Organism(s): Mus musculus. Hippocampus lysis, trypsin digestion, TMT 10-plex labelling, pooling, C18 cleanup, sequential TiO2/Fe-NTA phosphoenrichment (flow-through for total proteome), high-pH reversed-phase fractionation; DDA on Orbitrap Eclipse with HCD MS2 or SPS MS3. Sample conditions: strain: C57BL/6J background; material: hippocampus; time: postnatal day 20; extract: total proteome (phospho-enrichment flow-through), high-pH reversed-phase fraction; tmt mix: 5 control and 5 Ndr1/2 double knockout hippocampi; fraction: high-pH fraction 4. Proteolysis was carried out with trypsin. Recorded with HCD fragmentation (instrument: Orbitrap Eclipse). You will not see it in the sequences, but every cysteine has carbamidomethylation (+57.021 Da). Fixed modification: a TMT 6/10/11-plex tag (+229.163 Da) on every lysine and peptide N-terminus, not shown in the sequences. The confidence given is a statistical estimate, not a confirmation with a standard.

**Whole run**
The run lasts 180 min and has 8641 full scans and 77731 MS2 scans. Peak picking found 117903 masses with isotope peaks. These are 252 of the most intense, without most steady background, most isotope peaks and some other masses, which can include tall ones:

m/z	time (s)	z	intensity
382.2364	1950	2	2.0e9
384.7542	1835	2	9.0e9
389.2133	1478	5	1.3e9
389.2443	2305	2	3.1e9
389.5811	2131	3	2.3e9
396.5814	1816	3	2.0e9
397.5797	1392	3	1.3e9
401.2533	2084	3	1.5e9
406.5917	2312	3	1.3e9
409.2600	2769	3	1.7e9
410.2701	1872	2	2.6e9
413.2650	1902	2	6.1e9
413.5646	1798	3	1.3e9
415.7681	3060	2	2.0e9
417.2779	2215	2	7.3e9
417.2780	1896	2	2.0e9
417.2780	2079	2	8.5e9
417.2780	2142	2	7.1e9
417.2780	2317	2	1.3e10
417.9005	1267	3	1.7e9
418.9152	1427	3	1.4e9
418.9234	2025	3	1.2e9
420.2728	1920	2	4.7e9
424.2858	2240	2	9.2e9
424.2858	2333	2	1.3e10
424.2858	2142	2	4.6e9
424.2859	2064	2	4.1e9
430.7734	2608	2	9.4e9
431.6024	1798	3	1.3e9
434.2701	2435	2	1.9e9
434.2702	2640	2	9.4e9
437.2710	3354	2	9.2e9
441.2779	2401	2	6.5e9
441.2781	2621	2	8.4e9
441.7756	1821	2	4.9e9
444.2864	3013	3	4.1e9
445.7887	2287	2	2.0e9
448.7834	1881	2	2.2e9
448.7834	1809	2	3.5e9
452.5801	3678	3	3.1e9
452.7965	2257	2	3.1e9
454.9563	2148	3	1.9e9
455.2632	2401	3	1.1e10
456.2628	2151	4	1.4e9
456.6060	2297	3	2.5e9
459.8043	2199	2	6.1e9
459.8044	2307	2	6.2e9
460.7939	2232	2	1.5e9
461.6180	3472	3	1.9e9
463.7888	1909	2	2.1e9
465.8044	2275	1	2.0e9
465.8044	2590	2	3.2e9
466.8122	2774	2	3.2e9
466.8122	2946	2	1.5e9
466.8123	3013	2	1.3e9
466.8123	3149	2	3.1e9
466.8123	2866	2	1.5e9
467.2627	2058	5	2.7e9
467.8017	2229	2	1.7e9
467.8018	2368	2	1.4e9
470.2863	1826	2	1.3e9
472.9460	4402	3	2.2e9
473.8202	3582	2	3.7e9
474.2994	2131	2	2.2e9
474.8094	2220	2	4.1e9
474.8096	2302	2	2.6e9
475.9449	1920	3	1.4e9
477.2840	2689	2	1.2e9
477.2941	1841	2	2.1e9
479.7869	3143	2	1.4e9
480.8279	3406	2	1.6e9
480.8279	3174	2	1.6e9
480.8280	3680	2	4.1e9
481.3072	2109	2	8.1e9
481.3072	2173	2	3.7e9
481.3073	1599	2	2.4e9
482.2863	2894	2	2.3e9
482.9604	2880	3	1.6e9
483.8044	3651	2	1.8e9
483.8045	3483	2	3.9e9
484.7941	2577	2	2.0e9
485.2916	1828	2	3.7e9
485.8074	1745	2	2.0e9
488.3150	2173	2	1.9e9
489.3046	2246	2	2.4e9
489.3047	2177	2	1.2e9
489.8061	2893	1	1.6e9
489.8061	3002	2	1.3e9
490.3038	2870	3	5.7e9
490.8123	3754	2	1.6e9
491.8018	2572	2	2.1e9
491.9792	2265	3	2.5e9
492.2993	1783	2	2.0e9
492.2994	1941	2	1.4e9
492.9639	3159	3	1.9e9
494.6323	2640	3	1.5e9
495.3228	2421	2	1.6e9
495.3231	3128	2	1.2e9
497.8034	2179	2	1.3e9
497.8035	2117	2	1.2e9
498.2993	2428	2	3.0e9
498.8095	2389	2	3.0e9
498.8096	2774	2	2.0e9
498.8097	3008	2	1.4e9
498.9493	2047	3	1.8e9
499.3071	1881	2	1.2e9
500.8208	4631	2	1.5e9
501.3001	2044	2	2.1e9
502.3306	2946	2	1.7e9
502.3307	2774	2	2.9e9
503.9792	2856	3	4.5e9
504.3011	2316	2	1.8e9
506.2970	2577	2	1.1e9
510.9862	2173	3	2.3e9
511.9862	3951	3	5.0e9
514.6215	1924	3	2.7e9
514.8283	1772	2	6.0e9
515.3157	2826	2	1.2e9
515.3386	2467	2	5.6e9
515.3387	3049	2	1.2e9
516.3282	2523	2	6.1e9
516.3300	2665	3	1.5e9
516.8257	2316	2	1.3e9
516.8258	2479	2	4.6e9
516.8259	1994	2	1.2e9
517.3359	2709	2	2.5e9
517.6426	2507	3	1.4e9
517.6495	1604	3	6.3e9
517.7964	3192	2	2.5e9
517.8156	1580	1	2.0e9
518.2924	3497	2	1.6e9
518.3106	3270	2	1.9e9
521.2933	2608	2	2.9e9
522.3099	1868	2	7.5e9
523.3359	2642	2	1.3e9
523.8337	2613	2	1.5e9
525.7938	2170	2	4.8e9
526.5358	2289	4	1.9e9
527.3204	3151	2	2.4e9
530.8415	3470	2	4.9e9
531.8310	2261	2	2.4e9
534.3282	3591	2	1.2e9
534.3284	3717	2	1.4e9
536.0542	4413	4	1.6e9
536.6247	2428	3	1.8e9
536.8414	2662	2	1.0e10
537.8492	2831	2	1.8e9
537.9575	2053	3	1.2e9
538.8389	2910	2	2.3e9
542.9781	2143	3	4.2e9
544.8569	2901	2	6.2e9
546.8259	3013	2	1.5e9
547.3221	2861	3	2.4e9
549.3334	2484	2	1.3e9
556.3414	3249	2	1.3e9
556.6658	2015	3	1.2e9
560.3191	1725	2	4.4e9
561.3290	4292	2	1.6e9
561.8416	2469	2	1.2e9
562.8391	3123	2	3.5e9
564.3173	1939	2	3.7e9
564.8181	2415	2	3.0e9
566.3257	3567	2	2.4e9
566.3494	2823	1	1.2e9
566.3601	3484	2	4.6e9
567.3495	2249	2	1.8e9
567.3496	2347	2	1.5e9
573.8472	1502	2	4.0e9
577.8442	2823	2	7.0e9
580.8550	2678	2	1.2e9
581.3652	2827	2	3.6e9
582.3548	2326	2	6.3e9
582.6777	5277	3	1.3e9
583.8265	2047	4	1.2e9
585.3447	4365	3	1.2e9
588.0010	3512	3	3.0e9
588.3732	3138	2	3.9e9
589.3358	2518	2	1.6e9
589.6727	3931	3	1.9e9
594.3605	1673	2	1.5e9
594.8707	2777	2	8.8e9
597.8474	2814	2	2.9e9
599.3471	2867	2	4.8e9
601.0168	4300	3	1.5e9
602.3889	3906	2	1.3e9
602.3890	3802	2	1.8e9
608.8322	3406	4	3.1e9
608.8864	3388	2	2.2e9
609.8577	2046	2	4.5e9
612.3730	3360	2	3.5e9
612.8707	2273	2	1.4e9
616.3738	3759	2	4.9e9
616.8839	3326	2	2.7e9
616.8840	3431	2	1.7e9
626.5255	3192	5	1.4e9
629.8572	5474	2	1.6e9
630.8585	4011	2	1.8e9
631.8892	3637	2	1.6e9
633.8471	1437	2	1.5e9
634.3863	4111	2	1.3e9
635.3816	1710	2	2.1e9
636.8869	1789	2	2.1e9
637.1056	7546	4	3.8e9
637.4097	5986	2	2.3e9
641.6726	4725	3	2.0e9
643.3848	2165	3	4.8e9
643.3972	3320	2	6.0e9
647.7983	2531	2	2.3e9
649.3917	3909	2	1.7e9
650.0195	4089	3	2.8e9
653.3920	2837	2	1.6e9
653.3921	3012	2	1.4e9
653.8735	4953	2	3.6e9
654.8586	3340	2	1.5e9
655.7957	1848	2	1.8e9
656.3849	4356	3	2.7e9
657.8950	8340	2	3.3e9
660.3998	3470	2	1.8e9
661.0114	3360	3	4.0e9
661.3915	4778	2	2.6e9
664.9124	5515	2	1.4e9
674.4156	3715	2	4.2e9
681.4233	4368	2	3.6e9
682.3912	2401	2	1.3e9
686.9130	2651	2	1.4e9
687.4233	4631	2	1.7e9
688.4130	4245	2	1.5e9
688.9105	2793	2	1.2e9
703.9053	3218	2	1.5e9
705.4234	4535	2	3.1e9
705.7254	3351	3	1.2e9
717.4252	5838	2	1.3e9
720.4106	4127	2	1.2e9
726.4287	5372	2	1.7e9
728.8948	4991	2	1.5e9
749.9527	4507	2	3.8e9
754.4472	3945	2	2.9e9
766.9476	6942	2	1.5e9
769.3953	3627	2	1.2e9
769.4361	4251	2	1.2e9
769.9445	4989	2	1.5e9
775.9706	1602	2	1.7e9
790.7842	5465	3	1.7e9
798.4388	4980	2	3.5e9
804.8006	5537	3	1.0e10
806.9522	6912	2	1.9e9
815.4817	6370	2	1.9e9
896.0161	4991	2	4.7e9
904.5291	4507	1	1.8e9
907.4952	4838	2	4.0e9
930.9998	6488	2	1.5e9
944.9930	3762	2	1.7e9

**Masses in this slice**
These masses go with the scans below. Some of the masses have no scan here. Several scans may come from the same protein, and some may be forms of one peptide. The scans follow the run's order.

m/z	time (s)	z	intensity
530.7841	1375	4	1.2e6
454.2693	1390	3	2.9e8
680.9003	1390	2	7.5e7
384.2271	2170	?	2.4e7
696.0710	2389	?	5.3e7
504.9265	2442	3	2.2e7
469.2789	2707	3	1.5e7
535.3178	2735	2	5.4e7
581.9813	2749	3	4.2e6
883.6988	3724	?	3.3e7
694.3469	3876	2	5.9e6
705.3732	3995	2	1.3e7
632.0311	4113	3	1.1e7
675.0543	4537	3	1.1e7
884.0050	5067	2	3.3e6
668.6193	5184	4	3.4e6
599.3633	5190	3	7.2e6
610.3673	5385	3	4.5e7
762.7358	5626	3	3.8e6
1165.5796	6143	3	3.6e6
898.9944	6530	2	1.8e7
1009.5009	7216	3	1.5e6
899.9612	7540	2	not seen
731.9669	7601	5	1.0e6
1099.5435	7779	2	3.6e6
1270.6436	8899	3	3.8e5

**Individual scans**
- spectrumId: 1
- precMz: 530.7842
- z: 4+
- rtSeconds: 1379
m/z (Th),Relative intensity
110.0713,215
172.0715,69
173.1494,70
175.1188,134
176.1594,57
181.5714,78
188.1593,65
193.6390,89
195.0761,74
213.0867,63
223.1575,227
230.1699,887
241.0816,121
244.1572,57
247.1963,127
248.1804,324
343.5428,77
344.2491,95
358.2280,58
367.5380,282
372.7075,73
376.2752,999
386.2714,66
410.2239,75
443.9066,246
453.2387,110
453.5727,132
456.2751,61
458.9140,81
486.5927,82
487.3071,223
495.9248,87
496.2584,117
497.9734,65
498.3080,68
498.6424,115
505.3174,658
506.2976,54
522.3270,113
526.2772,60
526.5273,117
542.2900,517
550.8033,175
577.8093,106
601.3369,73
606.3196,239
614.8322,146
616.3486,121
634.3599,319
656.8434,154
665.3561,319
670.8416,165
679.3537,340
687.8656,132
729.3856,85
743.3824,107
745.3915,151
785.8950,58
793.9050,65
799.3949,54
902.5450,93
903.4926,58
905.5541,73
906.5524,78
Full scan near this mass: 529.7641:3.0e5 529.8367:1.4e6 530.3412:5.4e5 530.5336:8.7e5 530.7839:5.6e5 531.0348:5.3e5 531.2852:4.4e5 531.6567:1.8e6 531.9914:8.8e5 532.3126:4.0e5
Shortlist:
1. RSPTTRGDAGEQEEK picked at isotope +1 99%
Protein: Uncharacterized protein KIAA0513 (Kiaa0513, Q8R0A7)
Labelled peaks: 376.2752 [y1]; 505.3174 [y2]; 634.3599 [y3]; 386.2714 [b1]; 193.6390 [b1++]; 550.8033 [b8++]; 367.5380 [b8+++]; 614.8322 [b10++]; 410.2239 [b10+++]; 679.3537 [b11++]; 453.2387 [b11+++]; 743.3824 [b12++]; 495.9248 [b12+++]; 487.3071 [y2-H2O]; 244.1572 [y2-H2O++]; 616.3486 [y3-H2O]; 745.3915 [y4-NH3]; 372.7075 [y4-H2O++]; 456.2751 [b2-NH3]; 542.2900 [b8-NH3++]; 577.8093 [b9-NH3++]; 606.3196 [b10-NH3++]; 670.8416 [b11-NH3++]; 799.3949 [b13-NH3++]; 526.2772 [precursor-NH3++++]; 230.1699 [tag ion]; 453.5727 [b11+++ iso1]; 496.2584 [b12+++ iso1]; 526.5273 [precursor-NH3++++ iso1]

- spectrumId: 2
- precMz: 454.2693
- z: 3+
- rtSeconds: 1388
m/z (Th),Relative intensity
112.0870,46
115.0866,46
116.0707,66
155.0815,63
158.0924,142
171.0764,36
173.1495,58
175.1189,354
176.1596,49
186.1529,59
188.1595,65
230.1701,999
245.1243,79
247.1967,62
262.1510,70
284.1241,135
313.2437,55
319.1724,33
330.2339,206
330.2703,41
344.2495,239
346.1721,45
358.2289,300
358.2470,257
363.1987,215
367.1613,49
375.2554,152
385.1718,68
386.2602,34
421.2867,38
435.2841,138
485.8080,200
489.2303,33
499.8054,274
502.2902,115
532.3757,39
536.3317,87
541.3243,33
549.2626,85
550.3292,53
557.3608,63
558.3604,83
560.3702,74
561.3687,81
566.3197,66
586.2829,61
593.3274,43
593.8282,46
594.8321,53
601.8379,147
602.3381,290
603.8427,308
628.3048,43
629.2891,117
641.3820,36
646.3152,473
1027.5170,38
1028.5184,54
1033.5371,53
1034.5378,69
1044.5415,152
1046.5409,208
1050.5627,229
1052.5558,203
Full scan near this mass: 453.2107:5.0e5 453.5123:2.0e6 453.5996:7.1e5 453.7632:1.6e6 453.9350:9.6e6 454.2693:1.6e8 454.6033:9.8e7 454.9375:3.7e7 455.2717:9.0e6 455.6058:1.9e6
Shortlist:
1. QKPGETSR 99%
Protein: Activated RNA polymerase II transcriptional coactivator p15 (Sub1, P11031)
Labelled peaks: 175.1189 [y1]; 262.1510 [y2]; 363.1987 [y3]; 549.2626 [y5]; 646.3152 [y6]; 502.2902 [y7++]; 358.2289 [b1]; 358.2470 [b2++]; 435.2841 [b4++]; 499.8054 [b5++]; 550.3292 [b6++]; 158.0924 [y1-NH3]; 245.1243 [y2-NH3]; 346.1721 [y3-NH3]; 628.3048 [y6-H2O]; 629.2891 [y6-NH3]; 541.3243 [b6-H2O++]; 330.2339 [a1]; 284.1241 [internal PGE]; 385.1718 [internal PGET]; 641.3820 [internal KPGE]; 112.0870 [imm R-NH3]; 230.1701 [tag ion]

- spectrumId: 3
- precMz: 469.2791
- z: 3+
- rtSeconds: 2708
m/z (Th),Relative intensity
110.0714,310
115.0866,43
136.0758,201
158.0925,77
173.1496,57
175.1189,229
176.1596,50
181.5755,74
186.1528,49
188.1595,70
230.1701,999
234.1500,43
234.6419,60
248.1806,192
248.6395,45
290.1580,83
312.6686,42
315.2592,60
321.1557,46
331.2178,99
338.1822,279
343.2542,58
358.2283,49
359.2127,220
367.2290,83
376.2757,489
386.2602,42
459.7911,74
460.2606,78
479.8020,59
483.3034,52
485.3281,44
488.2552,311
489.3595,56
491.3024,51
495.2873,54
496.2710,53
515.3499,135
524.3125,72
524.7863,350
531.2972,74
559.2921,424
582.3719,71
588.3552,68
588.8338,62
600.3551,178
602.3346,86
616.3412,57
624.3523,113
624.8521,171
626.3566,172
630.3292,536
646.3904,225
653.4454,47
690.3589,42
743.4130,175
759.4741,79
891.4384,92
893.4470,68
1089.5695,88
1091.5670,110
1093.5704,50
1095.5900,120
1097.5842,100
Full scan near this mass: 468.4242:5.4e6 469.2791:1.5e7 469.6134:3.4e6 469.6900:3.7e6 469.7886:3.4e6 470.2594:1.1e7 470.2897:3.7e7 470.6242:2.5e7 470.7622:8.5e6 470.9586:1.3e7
Shortlist:
1. EEAALMRK 95%
Protein: Microtubule cross-linking factor 3 (Mtcl3, Q6NZL0)
Labelled peaks: 376.2757 [y1]; 459.7911 [y6++]; 524.3125 [y7++]; 359.2127 [b1]; 488.2552 [b2]; 559.2921 [b3]; 630.3292 [b4]; 743.4130 [b5]; 515.3499 [y2-NH3]; 646.3904 [y3-NH3]; 759.4741 [y4-NH3]; 331.2178 [a1]; 460.2606 [a2]; 531.2972 [a3]; 602.3346 [a4]; 230.1701 [tag ion]

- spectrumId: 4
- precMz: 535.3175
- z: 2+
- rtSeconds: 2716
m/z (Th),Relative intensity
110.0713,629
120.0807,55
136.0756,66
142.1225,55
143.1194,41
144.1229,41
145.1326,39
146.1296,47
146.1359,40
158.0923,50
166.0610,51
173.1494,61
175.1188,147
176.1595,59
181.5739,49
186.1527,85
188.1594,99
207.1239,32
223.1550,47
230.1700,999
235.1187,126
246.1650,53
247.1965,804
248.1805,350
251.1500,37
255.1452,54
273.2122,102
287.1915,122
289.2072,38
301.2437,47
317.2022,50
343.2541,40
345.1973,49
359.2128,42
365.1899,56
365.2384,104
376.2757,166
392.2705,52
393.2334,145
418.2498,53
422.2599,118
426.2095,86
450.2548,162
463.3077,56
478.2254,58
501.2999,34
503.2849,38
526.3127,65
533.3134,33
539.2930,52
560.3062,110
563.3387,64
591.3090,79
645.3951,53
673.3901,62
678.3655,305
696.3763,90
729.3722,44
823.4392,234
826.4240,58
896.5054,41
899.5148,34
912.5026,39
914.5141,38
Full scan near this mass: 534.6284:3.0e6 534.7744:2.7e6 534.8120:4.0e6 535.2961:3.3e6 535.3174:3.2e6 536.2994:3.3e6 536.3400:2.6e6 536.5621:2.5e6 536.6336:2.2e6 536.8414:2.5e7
Shortlist: unknown

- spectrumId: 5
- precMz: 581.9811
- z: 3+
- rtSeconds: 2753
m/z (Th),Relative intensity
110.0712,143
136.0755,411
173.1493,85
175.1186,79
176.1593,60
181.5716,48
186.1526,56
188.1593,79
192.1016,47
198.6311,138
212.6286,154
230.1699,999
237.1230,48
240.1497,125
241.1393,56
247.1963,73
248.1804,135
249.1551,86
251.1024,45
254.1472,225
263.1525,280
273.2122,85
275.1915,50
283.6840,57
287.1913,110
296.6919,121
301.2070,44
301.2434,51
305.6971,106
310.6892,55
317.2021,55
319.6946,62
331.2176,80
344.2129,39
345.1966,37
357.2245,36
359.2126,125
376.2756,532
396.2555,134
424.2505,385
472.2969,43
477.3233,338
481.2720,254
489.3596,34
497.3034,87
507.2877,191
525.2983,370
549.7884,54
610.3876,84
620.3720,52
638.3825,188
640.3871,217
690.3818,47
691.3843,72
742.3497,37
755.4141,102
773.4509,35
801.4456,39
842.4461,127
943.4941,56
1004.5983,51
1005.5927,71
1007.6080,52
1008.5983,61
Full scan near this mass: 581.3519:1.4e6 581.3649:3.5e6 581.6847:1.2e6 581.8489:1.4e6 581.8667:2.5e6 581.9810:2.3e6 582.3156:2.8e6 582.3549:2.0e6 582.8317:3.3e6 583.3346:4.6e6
Shortlist:
1. GHTLYTSDYTK 99%
Protein: Rho GTPase-activating protein 12 (Arhgap12, Q8C0D4)
Labelled peaks: 376.2756 [y1]; 477.3233 [y2]; 640.3871 [y3]; 755.4141 [y4]; 842.4461 [y5]; 943.4941 [y6]; 287.1913 [b1]; 424.2505 [b2]; 212.6286 [b2++]; 525.2983 [b3]; 263.1525 [b3++]; 638.3825 [b4]; 319.6946 [b4++]; 801.4456 [b5]; 507.2877 [b3-H2O]; 254.1472 [b3-H2O++]; 620.3720 [b4-H2O]; 310.6892 [b4-H2O++]; 396.2555 [a2]; 497.3034 [a3]; 610.3876 [a4]; 773.4509 [a5]; 110.0712 [imm H]; 136.0755 [imm Y]; 230.1699 [tag ion]

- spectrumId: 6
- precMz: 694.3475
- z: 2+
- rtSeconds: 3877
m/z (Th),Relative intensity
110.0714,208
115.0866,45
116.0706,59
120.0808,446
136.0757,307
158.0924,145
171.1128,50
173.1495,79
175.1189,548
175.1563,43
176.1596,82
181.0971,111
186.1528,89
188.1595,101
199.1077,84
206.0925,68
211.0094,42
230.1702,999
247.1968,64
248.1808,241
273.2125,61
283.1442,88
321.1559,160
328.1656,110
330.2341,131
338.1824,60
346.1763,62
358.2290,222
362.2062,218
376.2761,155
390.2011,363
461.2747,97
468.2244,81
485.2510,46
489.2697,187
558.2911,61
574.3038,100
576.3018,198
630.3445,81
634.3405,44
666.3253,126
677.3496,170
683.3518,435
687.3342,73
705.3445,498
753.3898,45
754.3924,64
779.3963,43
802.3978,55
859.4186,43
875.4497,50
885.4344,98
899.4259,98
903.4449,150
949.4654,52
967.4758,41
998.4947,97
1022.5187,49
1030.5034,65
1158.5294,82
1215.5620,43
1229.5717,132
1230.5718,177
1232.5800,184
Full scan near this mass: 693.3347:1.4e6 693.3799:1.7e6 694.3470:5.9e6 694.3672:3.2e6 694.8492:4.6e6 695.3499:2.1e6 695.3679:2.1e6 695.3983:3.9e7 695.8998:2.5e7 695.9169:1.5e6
Shortlist:
1. CVSEPTFYR 99%
Protein: Uncharacterized protein KIAA0513 (Kiaa0513, Q8R0A7)
Labelled peaks: 175.1189 [y1]; 338.1824 [y2]; 485.2510 [y3]; 683.3518 [y5]; 899.4259 [y7]; 998.4947 [y8]; 390.2011 [b1]; 489.2697 [b2]; 576.3018 [b3]; 705.3445 [b4]; 802.3978 [b5]; 903.4449 [b6]; 158.0924 [y1-NH3]; 321.1559 [y2-NH3]; 468.2244 [y3-NH3]; 666.3253 [y5-NH3]; 558.2911 [b3-H2O]; 687.3342 [b4-H2O]; 885.4344 [b6-H2O]; 362.2062 [a1]; 461.2747 [a2]; 677.3496 [a4]; 875.4497 [a6]; 171.1128 [internal PT-CO]; 181.0971 [internal PT-H2O]; 199.1077 [internal PT]; 328.1656 [internal PTF-H2O]; 346.1763 [internal PTF]; 120.0808 [imm F]; 136.0757 [imm Y]; 230.1702 [tag ion]

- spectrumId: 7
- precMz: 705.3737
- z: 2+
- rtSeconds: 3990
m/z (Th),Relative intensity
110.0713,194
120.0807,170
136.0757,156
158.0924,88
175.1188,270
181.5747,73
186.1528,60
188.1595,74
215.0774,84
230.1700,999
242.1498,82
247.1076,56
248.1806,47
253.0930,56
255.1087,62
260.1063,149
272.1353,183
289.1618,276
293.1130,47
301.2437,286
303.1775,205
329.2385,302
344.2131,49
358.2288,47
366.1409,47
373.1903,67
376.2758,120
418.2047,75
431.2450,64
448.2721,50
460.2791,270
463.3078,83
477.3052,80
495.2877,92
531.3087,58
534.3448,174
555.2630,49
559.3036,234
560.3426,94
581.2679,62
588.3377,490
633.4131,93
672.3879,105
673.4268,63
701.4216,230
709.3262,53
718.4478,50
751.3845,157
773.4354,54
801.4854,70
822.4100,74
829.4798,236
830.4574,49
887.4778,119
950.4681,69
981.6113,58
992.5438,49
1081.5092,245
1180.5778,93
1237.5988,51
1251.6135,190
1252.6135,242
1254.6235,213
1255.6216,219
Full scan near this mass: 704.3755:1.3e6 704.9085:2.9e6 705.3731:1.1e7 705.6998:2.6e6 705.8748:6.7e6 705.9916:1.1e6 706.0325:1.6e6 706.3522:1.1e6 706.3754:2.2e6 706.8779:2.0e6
Shortlist:
1. VMQLQYENR 99%
Protein: Microtubule cross-linking factor 3 (Mtcl3, Q6NZL0)
Labelled peaks: 175.1188 [y1]; 289.1618 [y2]; 418.2047 [y3]; 581.2679 [y4]; 709.3262 [y5]; 822.4100 [y6]; 950.4681 [y7]; 1081.5092 [y8]; 329.2385 [b1]; 460.2791 [b2]; 588.3377 [b3]; 701.4216 [b4]; 829.4798 [b5]; 992.5438 [b6]; 158.0924 [y1-NH3]; 272.1353 [y2-NH3]; 301.2437 [a1]; 560.3426 [a3]; 673.4268 [a4]; 801.4854 [a5]; 373.1903 [internal MQL]; 136.0757 [imm Y]; 230.1700 [tag ion]

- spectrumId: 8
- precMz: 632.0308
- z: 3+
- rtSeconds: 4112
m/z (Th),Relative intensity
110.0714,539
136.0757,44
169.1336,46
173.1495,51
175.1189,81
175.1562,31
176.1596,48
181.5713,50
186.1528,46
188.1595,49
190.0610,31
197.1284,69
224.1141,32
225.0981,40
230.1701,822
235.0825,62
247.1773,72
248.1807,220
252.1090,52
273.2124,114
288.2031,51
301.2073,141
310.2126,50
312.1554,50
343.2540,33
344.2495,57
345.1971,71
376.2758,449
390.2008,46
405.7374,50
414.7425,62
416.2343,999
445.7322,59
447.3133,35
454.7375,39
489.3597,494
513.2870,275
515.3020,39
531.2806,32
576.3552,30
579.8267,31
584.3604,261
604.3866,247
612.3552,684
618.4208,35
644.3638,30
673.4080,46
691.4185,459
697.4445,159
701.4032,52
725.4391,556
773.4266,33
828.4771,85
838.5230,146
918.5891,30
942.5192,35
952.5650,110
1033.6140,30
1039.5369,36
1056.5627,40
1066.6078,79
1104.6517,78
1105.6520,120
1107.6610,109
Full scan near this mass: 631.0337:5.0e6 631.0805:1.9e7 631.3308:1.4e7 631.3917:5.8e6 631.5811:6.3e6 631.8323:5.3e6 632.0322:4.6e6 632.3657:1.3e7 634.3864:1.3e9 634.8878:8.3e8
Shortlist: unidentified

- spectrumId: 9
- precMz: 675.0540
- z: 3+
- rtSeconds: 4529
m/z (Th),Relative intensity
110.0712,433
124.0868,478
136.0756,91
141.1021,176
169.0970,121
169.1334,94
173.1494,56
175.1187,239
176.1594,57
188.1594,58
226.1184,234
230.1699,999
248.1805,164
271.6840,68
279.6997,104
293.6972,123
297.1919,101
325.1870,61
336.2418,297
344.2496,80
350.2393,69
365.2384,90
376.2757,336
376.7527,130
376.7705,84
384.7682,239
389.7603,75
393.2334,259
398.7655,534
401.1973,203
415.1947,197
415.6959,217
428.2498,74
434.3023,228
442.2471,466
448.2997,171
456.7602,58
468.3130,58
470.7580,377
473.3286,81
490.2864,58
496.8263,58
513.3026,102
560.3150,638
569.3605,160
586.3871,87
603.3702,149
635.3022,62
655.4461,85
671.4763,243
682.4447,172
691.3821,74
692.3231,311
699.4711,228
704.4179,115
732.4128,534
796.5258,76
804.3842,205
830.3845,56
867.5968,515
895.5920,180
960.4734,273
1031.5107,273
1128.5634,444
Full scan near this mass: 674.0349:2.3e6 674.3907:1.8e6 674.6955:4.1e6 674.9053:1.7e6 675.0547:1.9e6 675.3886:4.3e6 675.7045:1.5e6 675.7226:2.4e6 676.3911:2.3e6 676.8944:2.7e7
Shortlist:
1. RVTIPVPAGVEDGQTVR 99%
Protein: DnaJ homolog subfamily A member 3, mitochondrial (Dnaja3, Q99M87)
Labelled peaks: 175.1187 [y1]; 560.3150 [y5]; 804.3842 [y7]; 960.4734 [y9]; 1031.5107 [y10]; 1128.5634 [y11]; 586.3871 [b3]; 293.6972 [b3++]; 699.4711 [b4]; 350.2393 [b4++]; 796.5258 [b5]; 398.7655 [b5++]; 895.5920 [b6]; 448.2997 [b6++]; 496.8263 [b7++]; 468.3130 [b2-NH3]; 569.3605 [b3-NH3]; 682.4447 [b4-NH3]; 389.7603 [b5-H2O++]; 671.4763 [a4]; 867.5968 [a6]; 226.1184 [internal PAG]; 325.1870 [internal VPAG]; 230.1699 [tag ion]

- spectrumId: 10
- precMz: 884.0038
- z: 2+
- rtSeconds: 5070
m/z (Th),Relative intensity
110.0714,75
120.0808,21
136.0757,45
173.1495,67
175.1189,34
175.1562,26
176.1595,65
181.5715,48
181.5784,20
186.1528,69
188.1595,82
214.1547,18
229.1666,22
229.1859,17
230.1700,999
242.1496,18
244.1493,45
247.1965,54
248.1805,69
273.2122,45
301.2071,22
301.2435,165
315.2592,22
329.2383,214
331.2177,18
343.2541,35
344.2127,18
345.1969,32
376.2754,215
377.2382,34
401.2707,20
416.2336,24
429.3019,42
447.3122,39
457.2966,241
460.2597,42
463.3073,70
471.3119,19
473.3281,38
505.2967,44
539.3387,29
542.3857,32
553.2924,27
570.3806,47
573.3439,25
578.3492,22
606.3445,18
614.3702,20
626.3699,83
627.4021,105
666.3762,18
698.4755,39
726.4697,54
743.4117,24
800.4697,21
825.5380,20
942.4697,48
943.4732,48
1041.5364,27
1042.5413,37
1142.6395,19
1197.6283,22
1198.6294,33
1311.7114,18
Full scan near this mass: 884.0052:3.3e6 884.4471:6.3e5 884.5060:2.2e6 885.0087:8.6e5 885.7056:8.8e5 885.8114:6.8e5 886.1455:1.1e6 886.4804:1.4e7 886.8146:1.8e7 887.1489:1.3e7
Shortlist:
1. VQIGVVGGSDYSK 99%
Protein: Phosphomannomutase 1 (Pmm1, O35621)
Labelled peaks: 376.2754 [y1]; 463.3073 [y2]; 626.3699 [y3]; 942.4697 [y7]; 1041.5364 [y8]; 1197.6283 [y10]; 329.2383 [b1]; 457.2966 [b2]; 570.3806 [b3]; 627.4021 [b4]; 726.4697 [b5]; 825.5380 [b6]; 301.2435 [a1]; 429.3019 [a2]; 542.3857 [a3]; 698.4755 [a5]; 136.0757 [imm Y]; 230.1700 [tag ion]; 943.4732 [y7 iso1]

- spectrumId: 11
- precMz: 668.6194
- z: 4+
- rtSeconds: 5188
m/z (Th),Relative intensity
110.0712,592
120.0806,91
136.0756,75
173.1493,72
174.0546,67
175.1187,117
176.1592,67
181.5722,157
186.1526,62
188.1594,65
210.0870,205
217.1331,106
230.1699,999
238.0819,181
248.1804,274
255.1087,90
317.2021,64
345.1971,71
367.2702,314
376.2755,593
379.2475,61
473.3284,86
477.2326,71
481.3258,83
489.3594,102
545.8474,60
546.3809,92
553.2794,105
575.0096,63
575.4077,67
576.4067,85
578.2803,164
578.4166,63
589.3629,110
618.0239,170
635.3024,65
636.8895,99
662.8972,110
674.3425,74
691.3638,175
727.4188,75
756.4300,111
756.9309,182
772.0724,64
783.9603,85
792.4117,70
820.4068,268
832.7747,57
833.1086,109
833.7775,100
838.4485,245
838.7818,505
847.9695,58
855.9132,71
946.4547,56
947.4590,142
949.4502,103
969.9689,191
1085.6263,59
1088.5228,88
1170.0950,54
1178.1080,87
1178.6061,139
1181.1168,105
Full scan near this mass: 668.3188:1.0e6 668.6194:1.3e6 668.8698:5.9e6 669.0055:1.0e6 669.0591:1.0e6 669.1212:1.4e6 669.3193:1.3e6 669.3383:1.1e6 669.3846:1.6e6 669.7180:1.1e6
Shortlist:
1. SCTLEERIEFSELDKK 99%
Protein: Phosphomannomutase 1 (Pmm1, O35621)
Labelled peaks: 376.2755 [y1]; 367.2702 [y2++]; 481.3258 [y4++]; 545.8474 [y5++]; 589.3629 [y6++]; 662.8972 [y7++]; 727.4188 [y8++]; 783.9603 [y9++]; 575.0096 [y10+++]; 618.0239 [y11+++]; 317.2021 [b1]; 477.2326 [b2]; 578.2803 [b3]; 691.3638 [b4]; 820.4068 [b5]; 949.4502 [b6]; 553.2794 [b7++]; 674.3425 [b9++]; 855.9132 [b12++]; 969.9689 [b14++]; 1088.5228 [b7-NH3]; 792.4117 [a5]; 120.0806 [imm F]; 230.1699 [tag ion]

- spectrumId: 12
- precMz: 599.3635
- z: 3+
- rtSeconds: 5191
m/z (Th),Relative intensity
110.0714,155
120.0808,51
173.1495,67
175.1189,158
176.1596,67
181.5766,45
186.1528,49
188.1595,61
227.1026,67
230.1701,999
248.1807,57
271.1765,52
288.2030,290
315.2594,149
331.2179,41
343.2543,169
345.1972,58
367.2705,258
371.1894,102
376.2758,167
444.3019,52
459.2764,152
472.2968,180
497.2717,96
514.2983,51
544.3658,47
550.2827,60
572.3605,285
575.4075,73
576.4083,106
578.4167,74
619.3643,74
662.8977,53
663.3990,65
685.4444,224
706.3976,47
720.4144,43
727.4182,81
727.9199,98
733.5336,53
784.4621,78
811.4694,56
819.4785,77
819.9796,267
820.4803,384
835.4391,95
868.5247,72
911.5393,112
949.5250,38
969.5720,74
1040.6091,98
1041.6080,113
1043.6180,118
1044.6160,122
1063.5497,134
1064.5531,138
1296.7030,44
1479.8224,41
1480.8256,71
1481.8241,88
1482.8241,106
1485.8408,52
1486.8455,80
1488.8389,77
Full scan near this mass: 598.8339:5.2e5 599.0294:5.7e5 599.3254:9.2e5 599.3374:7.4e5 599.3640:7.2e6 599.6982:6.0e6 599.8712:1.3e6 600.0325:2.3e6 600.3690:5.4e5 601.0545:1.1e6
Against scan 11, this peptide measures about 875.38 Da lighter. The peaks in common include that scan's y1, y2++, y7++ and y8++.
Shortlist:
1. IEFSELDKK 99%
Protein: Phosphomannomutase 1 (Pmm1, O35621)
Labelled peaks: 376.2758 [y1]; 733.5336 [y2]; 367.2705 [y2++]; 662.8977 [y7++]; 727.4182 [y8++]; 343.2543 [b1]; 472.2968 [b2]; 619.3643 [b3]; 706.3976 [b4]; 835.4391 [b5]; 1063.5497 [b7]; 315.2594 [a1]; 444.3019 [a2]; 120.0808 [imm F]; 230.1701 [tag ion]; 663.3990 [y7++ iso1]; 727.9199 [y8++ iso1]; 1064.5531 [b7 iso1]
Likely interfering peptide: TGAIIPELR (2+, m/z 599.87): 175.1189 [y1]; 288.2030 [y2]; 459.2764 [b3]; 514.2983 [y4]; 572.3605 [b4]; 685.4444 [b5]; 868.5247 [y8]; 911.5393 [b7]

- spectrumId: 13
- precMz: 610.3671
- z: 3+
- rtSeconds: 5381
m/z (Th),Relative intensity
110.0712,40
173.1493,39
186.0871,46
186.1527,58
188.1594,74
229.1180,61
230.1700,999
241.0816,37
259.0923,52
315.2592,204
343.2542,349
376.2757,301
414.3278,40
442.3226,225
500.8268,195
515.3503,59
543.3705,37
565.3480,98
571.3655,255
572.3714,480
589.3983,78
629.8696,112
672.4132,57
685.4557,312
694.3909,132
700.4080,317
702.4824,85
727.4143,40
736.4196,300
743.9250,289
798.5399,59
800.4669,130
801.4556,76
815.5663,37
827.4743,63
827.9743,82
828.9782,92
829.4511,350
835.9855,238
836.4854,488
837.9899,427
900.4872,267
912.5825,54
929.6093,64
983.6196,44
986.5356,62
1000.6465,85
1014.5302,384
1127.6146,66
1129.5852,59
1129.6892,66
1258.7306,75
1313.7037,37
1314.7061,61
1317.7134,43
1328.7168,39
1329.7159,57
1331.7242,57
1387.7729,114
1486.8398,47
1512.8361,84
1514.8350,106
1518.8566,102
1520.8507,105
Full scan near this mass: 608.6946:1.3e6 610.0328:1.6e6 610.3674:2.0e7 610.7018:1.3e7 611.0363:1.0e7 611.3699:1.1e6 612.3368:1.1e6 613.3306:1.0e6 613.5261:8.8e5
Shortlist:
1. LVEEEANILGRK 99%
Protein: Microtubule cross-linking factor 3 (Mtcl3, Q6NZL0)
Labelled peaks: 376.2757 [y1]; 589.3983 [y3]; 702.4824 [y4]; 815.5663 [y5]; 929.6093 [y6]; 1000.6465 [y7]; 500.8268 [y7++]; 1129.6892 [y8]; 565.3480 [y8++]; 1258.7306 [y9]; 629.8696 [y9++]; 1387.7729 [y10]; 694.3909 [y10++]; 1486.8398 [y11]; 743.9250 [y11++]; 343.2542 [b1]; 442.3226 [b2]; 571.3655 [b3]; 700.4080 [b4]; 829.4511 [b5]; 900.4872 [b6]; 1014.5302 [b7]; 1127.6146 [b8]; 727.4143 [b11++]; 515.3503 [y2-NH3]; 572.3714 [y3-NH3]; 685.4557 [y4-NH3]; 798.5399 [y5-NH3]; 912.5825 [y6-NH3]; 983.6196 [y7-NH3]; 315.2592 [a1]; 414.3278 [a2]; 543.3705 [a3]; 672.4132 [a4]; 801.4556 [a5]; 986.5356 [a7]; 186.0871 [internal AN]; 229.1180 [internal VE]; 241.0816 [internal EE-H2O]; 259.0923 [internal EE]; 230.1700 [tag ion]

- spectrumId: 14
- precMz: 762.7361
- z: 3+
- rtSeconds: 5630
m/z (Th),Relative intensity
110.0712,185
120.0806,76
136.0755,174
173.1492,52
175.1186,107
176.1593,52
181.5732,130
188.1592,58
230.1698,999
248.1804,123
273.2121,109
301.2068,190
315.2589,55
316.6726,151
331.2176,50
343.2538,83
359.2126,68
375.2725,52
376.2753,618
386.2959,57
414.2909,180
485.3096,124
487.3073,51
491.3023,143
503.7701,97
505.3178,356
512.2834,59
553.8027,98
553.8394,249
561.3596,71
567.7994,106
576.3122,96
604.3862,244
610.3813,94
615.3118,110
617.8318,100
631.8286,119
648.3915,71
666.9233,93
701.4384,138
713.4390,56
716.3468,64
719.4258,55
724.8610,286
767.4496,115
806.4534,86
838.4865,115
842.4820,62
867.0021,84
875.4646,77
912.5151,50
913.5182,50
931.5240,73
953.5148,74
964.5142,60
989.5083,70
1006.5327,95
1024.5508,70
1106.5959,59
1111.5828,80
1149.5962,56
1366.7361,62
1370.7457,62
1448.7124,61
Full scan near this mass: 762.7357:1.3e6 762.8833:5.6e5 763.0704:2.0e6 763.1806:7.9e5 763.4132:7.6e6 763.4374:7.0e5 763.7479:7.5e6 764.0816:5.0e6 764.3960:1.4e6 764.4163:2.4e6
Shortlist:
1. MRDFINQQADAYVEK 99%
Protein: Secretogranin-3 (Scg3, P47867)
Labelled peaks: 376.2753 [y1]; 505.3178 [y2]; 604.3862 [y3]; 767.4496 [y4]; 838.4865 [y5]; 953.5148 [y6]; 1024.5508 [y7]; 316.6726 [b3++]; 1006.5327 [b6]; 503.7701 [b6++]; 567.7994 [b7++]; 631.8286 [b8++]; 1448.7124 [b10]; 724.8610 [b10++]; 487.3073 [y2-H2O]; 615.3118 [b3-NH3]; 875.4646 [b5-NH3]; 989.5083 [b6-NH3]; 716.3468 [b10-NH3++]; 120.0806 [imm F]; 136.0755 [imm Y]; 230.1698 [tag ion]

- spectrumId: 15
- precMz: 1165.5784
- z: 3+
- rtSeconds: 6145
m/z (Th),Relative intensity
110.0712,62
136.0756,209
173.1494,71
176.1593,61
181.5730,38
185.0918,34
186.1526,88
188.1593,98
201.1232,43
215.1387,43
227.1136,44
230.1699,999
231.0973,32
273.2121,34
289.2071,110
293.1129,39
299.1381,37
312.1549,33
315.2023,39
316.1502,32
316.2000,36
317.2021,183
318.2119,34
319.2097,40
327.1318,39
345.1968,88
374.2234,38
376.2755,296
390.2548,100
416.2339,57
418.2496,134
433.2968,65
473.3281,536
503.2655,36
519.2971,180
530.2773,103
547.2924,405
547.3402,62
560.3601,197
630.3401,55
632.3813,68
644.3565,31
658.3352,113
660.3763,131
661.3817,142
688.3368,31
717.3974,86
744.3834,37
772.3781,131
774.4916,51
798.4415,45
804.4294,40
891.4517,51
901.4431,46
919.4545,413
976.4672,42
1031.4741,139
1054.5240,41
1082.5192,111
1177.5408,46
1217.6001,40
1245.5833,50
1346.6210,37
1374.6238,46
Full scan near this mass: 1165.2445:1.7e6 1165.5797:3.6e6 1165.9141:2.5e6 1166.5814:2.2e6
Shortlist:
1. DANQNFGSNYNSGQTLNLSLDLTHNNGK 90%
Protein: Rho GTPase-activating protein 12 (Arhgap12, Q8C0D4)
Labelled peaks: 376.2755 [y1]; 433.2968 [y2]; 547.3402 [y3]; 661.3817 [y4]; 798.4415 [y5]; 345.1968 [b1]; 416.2339 [b2]; 530.2773 [b3]; 658.3352 [b4]; 772.3781 [b5]; 919.4545 [b6]; 976.4672 [b7]; 1177.5408 [b9]; 644.3565 [y4-NH3]; 901.4431 [b6-H2O]; 317.2021 [a1]; 630.3401 [a4]; 744.3834 [a5]; 891.4517 [a6]; 316.1502 [internal SLD]; 110.0712 [imm H]; 136.0756 [imm Y]; 230.1699 [tag ion]
Likely interfering peptide: STELGSDYYELSDSRGSAQESLDTISPK (3+, m/z 1165.25): 418.2496 [b2]; 473.3281 [y2]; 547.2924 [b3]; 560.3601 [y3]; 660.3763 [b4]; 717.3974 [b5]; 774.4916 [y5]; 804.4294 [b6]; 1082.5192 [b8]; 1245.5833 [b9]; 1374.6238 [b10]

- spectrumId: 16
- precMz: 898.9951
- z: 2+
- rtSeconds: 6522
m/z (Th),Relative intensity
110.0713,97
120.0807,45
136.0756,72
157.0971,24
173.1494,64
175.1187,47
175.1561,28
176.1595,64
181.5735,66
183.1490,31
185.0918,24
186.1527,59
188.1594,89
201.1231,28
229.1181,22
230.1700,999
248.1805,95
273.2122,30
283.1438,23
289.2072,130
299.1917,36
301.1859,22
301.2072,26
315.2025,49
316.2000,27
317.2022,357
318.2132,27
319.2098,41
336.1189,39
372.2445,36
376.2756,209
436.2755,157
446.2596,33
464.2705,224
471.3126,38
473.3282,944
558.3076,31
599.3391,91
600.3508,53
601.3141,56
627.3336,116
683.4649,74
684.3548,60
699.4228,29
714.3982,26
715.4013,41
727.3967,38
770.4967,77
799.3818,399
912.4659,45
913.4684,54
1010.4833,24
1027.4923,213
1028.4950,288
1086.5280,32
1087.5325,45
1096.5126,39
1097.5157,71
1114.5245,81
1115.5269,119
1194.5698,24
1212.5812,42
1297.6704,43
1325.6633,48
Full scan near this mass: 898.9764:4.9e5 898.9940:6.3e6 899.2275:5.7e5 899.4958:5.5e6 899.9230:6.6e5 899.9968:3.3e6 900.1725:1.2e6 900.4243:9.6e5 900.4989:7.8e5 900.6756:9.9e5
Shortlist:
1. SFYGDLDSPLPK 99%
Protein: Microtubule cross-linking factor 3 (Mtcl3, Q6NZL0)
Labelled peaks: 376.2756 [y1]; 473.3282 [y2]; 683.4649 [y4]; 770.4967 [y5]; 317.2022 [b1]; 464.2705 [b2]; 627.3336 [b3]; 684.3548 [b4]; 799.3818 [b5]; 912.4659 [b6]; 1027.4923 [b7]; 1114.5245 [b8]; 446.2596 [b2-H2O]; 1096.5126 [b8-H2O]; 289.2072 [a1]; 436.2755 [a2]; 599.3391 [a3]; 1086.5280 [a8]; 157.0971 [internal SP-CO]; 185.0918 [internal SP]; 201.1231 [internal DL-CO]; 229.1181 [internal DL]; 336.1189 [internal YGD]; 120.0807 [imm F]; 136.0756 [imm Y]; 230.1700 [tag ion]

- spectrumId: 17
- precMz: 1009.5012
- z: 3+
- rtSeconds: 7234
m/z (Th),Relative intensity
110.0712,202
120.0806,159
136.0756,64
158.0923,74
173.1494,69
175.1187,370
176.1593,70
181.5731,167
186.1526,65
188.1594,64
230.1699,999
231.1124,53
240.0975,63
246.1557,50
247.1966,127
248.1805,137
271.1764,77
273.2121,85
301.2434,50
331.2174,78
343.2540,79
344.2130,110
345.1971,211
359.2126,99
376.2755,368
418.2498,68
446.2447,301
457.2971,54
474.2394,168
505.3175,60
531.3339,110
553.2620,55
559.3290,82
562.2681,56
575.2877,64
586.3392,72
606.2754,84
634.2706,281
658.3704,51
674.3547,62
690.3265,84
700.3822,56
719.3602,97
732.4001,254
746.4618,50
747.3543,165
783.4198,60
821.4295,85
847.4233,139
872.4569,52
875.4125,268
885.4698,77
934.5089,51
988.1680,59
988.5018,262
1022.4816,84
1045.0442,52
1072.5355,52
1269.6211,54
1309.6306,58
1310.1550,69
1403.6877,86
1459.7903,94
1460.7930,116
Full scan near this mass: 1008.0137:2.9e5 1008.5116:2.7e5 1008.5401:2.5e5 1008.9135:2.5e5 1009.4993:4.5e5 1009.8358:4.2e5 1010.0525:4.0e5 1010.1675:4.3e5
Shortlist:
1. DECLQFTANALALAM[Oxidation]ERDGSSGGVIR 90%
Protein: Proteasome subunit beta type-6 (Psmb6, Q60692)
Labelled peaks: 175.1187 [y1]; 732.4001 [y8]; 847.4233 [y9]; 345.1971 [b1]; 474.2394 [b2]; 634.2706 [b3]; 747.3543 [b4]; 875.4125 [b5]; 1022.4816 [b6]; 158.0923 [y1-NH3]; 271.1764 [y2-NH3]; 446.2447 [a2]; 606.2754 [a3]; 719.3602 [a4]; 988.1680 [precursor-CH4SO+++]; 120.0806 [imm F]; 230.1699 [tag ion]

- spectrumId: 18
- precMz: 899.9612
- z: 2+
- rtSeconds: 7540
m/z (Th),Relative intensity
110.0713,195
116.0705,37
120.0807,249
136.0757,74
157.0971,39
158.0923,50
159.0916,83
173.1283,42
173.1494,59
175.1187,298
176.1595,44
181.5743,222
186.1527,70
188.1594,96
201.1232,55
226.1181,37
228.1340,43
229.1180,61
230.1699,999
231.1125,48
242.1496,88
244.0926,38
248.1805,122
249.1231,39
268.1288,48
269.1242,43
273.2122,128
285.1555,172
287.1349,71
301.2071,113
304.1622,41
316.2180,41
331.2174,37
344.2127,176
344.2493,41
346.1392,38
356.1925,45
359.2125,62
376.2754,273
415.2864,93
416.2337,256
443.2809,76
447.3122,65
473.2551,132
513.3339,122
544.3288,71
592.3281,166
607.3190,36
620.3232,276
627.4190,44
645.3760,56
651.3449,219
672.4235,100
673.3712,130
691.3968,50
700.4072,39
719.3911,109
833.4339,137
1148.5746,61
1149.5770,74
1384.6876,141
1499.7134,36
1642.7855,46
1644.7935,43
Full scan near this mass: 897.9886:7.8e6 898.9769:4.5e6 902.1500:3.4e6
Shortlist:
1. ADGFVNLSDFTVER 99%
Protein: Interactor protein for cytohesin exchange factors 1 (Ipcef1, Q5DU31)
Labelled peaks: 175.1187 [y1]; 304.1622 [y2]; 651.3449 [y5]; 301.2071 [b1]; 416.2337 [b2]; 473.2551 [b3]; 620.3232 [b4]; 719.3911 [b5]; 833.4339 [b6]; 1148.5746 [b9]; 158.0923 [y1-NH3]; 287.1349 [y2-NH3]; 273.2122 [a1]; 592.3281 [a4]; 691.3968 [a5]; 120.0807 [imm F]; 230.1699 [tag ion]; 1149.5770 [b9 iso1]

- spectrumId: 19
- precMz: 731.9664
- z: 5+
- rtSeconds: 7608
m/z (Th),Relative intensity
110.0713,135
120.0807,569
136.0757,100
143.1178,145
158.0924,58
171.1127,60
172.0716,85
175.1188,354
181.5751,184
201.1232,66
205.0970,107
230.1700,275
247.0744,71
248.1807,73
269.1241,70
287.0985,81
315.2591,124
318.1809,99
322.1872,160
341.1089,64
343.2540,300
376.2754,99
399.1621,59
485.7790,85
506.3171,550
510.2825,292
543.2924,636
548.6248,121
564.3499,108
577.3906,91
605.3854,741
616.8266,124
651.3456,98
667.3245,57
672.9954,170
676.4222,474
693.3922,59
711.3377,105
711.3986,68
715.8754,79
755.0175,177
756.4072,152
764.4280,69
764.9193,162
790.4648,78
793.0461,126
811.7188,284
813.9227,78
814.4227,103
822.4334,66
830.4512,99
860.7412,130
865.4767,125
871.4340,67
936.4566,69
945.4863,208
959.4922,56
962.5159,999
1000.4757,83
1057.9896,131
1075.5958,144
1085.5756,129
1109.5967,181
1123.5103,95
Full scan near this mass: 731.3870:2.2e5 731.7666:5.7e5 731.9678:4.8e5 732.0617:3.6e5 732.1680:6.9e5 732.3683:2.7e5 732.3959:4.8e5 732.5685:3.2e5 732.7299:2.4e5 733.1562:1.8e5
Shortlist:
1. IYVANGDLFGLMDEEDDGSRIREHELLYR picked at isotope +1 99%
Protein: Microtubule cross-linking factor 3 (Mtcl3, Q6NZL0)
Labelled peaks: 175.1188 [y1]; 564.3499 [y4]; 693.3922 [y5]; 830.4512 [y6]; 959.4922 [y7]; 764.9193 [y12++]; 510.2825 [y12+++]; 822.4334 [y13++]; 548.6248 [y13+++]; 672.9954 [y16+++]; 711.3377 [y17+++]; 755.0175 [y18+++]; 811.7188 [y20+++]; 860.7412 [y21+++]; 343.2540 [b1]; 506.3171 [b2]; 605.3854 [b3]; 676.4222 [b4]; 790.4648 [b5]; 962.5159 [b7]; 1075.5958 [b8]; 158.0924 [y1-NH3]; 756.4072 [y12-NH3++]; 813.9227 [y13-NH3++]; 871.4340 [y14-NH3++]; 1000.4757 [y16-NH3++]; 1057.9896 [y17-NH3++]; 1123.5103 [y18-NH3++]; 945.4863 [b7-NH3]; 315.2591 [a1]; 577.3906 [a3]; 143.1178 [internal VA-CO]; 171.1127 [internal VA]; 172.0716 [internal NG]; 205.0970 [internal FG]; 247.0744 [internal MD]; 287.0985 [internal NGD]; 318.1809 [internal LFG]; 110.0713 [imm H]; 120.0807 [imm F]; 136.0757 [imm Y]; 230.1700 [tag ion]; 814.4227 [y13-NH3++ iso1]

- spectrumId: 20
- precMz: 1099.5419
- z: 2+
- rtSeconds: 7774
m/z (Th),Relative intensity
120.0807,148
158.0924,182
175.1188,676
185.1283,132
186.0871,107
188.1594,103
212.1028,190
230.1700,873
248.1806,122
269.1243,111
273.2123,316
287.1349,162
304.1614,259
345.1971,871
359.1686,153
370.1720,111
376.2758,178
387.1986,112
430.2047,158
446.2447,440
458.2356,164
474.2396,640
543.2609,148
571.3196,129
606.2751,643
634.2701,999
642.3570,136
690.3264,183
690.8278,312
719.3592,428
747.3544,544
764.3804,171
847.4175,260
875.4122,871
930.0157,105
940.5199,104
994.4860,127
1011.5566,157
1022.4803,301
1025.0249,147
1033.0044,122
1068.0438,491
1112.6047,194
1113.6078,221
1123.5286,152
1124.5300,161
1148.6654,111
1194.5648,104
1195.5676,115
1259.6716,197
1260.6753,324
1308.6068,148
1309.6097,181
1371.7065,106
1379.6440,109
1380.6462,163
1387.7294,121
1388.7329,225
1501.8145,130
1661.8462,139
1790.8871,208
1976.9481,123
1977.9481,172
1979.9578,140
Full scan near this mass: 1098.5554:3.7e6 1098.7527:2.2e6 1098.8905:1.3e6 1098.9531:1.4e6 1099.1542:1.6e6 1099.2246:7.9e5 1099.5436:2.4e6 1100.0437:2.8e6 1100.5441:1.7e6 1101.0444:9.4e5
Relative to scan 17, the neutral mass is about 828.41 Da lighter. The peaks in common include scan 17's b1, b2, b3, b4, b5, b6 and y1.
Shortlist:
1. DECLQFTANALALAM[Oxidation]ER 99%
Protein: Proteasome subunit beta type-6 (Psmb6, Q60692)
Labelled peaks: 175.1188 [y1]; 304.1614 [y2]; 345.1971 [b1]; 474.2396 [b2]; 634.2701 [b3]; 747.3544 [b4]; 875.4122 [b5]; 1022.4803 [b6]; 1123.5286 [b7]; 1194.5648 [b8]; 1308.6068 [b9]; 1379.6440 [b10]; 158.0924 [y1-NH3]; 287.1349 [y2-NH3]; 387.1986 [y3-CH4SO]; 458.2356 [y4-CH4SO]; 571.3196 [y5-CH4SO]; 642.3570 [y6-CH4SO]; 940.5199 [y9-CH4SO]; 1011.5566 [y10-CH4SO]; 1112.6047 [y11-CH4SO]; 1259.6716 [y12-CH4SO]; 1387.7294 [y13-CH4SO]; 446.2447 [a2]; 606.2751 [a3]; 719.3592 [a4]; 847.4175 [a5]; 994.4860 [a6]; 185.1283 [internal AL]; 186.0871 [internal AN]; 120.0807 [imm F]; 230.1700 [tag ion]; 1113.6078 [y11-CH4SO iso1]; 1124.5300 [b7 iso1]; 1195.5676 [b8 iso1]; 1309.6097 [b9 iso1]; 1380.6462 [b10 iso1]

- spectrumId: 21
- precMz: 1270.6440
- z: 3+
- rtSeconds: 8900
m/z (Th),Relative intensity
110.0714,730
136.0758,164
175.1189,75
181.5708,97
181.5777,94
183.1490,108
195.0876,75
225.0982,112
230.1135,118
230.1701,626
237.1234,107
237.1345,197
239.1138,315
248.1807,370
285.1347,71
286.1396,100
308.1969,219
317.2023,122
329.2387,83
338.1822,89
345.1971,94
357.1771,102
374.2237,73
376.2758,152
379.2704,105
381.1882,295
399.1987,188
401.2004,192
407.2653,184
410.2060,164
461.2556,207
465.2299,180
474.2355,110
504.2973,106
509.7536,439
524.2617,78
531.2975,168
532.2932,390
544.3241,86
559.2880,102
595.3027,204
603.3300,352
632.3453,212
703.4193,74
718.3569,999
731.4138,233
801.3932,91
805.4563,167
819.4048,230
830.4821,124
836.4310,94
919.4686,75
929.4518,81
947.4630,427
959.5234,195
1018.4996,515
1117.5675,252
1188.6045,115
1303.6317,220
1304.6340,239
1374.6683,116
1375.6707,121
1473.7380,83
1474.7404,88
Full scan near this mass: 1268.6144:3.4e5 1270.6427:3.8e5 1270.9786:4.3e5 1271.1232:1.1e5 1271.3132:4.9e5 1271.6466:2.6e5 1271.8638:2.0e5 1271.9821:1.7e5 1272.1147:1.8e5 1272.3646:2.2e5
Shortlist:
1. SGSAADTQAVADAVTYQLGFHSIELNEPPLVHTAA 90%
Protein: Proteasome subunit beta type-6 (Psmb6, Q60692)
Labelled peaks: 399.1987 [y4]; 805.4563 [y8]; 317.2023 [b1]; 374.2237 [b2]; 461.2556 [b3]; 532.2932 [b4]; 603.3300 [b5]; 718.3569 [b6]; 819.4048 [b7]; 947.4630 [b8]; 1018.4996 [b9]; 1117.5675 [b10]; 1188.6045 [b11]; 1303.6317 [b12]; 1374.6683 [b13]; 1473.7380 [b14]; 381.1882 [y4-H2O]; 801.3932 [b7-H2O]; 929.4518 [b8-H2O]; 504.2973 [a4]; 919.4686 [a8]; 225.0982 [internal HS]; 230.1135 [internal TQ]; 237.1345 [internal VH]; 239.1138 [internal HT]; 285.1347 [internal FH]; 286.1396 [internal VAD]; 308.1969 [internal PPL]; 338.1822 [internal HSI]; 357.1771 [internal ELN]; 407.2653 [internal PPLV]; 544.3241 [internal PPLVH]; 110.0714 [imm H]; 136.0758 [imm Y]; 230.1701 [tag ion]; 1304.6340 [b12 iso1]; 1375.6707 [b13 iso1]; 1474.7404 [b14 iso1]

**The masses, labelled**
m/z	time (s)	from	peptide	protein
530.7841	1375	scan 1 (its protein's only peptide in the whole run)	RSPTTRGDAGEQEEK picked at isotope +1	Kiaa0513 (rests on one peptide)
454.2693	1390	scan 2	QKPGETSR	Sub1
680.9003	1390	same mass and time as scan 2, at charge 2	QKPGETSR	Sub1
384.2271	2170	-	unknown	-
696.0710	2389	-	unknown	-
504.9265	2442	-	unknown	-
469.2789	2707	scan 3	EEAALMRK	Mtcl3
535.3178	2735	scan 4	unknown	-
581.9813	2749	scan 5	GHTLYTSDYTK	Arhgap12
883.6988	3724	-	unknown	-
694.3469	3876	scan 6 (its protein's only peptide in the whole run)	CVSEPTFYR	Kiaa0513 (rests on one peptide)
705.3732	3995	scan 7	VMQLQYENR	Mtcl3
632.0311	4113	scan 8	unknown	-
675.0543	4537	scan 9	RVTIPVPAGVEDGQTVR	Dnaja3
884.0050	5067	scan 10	VQIGVVGGSDYSK	Pmm1
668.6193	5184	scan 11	SCTLEERIEFSELDKK	Pmm1
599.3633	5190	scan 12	IEFSELDKK	Pmm1
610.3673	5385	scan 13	LVEEEANILGRK	Mtcl3
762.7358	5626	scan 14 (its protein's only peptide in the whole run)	MRDFINQQADAYVEK	Scg3 (rests on one peptide)
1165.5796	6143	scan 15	DANQNFGSNYNSGQTLNLSLDLTHNNGK	Arhgap12
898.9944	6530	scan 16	SFYGDLDSPLPK	Mtcl3
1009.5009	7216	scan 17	DECLQFTANALALAM[Oxidation]ERDGSSGGVIR	Psmb6
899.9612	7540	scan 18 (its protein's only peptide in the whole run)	ADGFVNLSDFTVER	Ipcef1 (rests on one peptide)
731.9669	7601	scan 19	IYVANGDLFGLMDEEDDGSRIREHELLYR picked at isotope +1	Mtcl3
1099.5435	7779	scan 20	DECLQFTANALALAM[Oxidation]ER	Psmb6
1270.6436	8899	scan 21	SGSAADTQAVADAVTYQLGFHSIELNEPPLVHTAA	Psmb6

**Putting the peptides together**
- Scans 1 and 6: 2 peptides of Uncharacterized protein KIAA0513 (Kiaa0513, Q8R0A7). These scans cover residues 149-157 and 318-332 of its 407 residues.
- Scans 3, 7, 13, 16 and 19: 5 peptides of Microtubule cross-linking factor 3 (Mtcl3, Q6NZL0). These scans cover residues 532-539, 560-571, 591-602, 717-725 and 843-871 of its 945 residues.
- Scans 5 and 15: 2 peptides of Rho GTPase-activating protein 12 (Arhgap12, Q8C0D4). These scans cover residues 129-156 and 348-358 of its 838 residues.
- Scans 10, 11 and 12: 3 peptides of Phosphomannomutase 1 (Pmm1, O35621). These scans cover residues 46-58 and 144-159 of its 262 residues.
- Scans 17, 20 and 21: 3 peptides of Proteasome subunit beta type-6 (Psmb6, Q60692). These scans cover residues 79-113 and 183-208 of its 238 residues.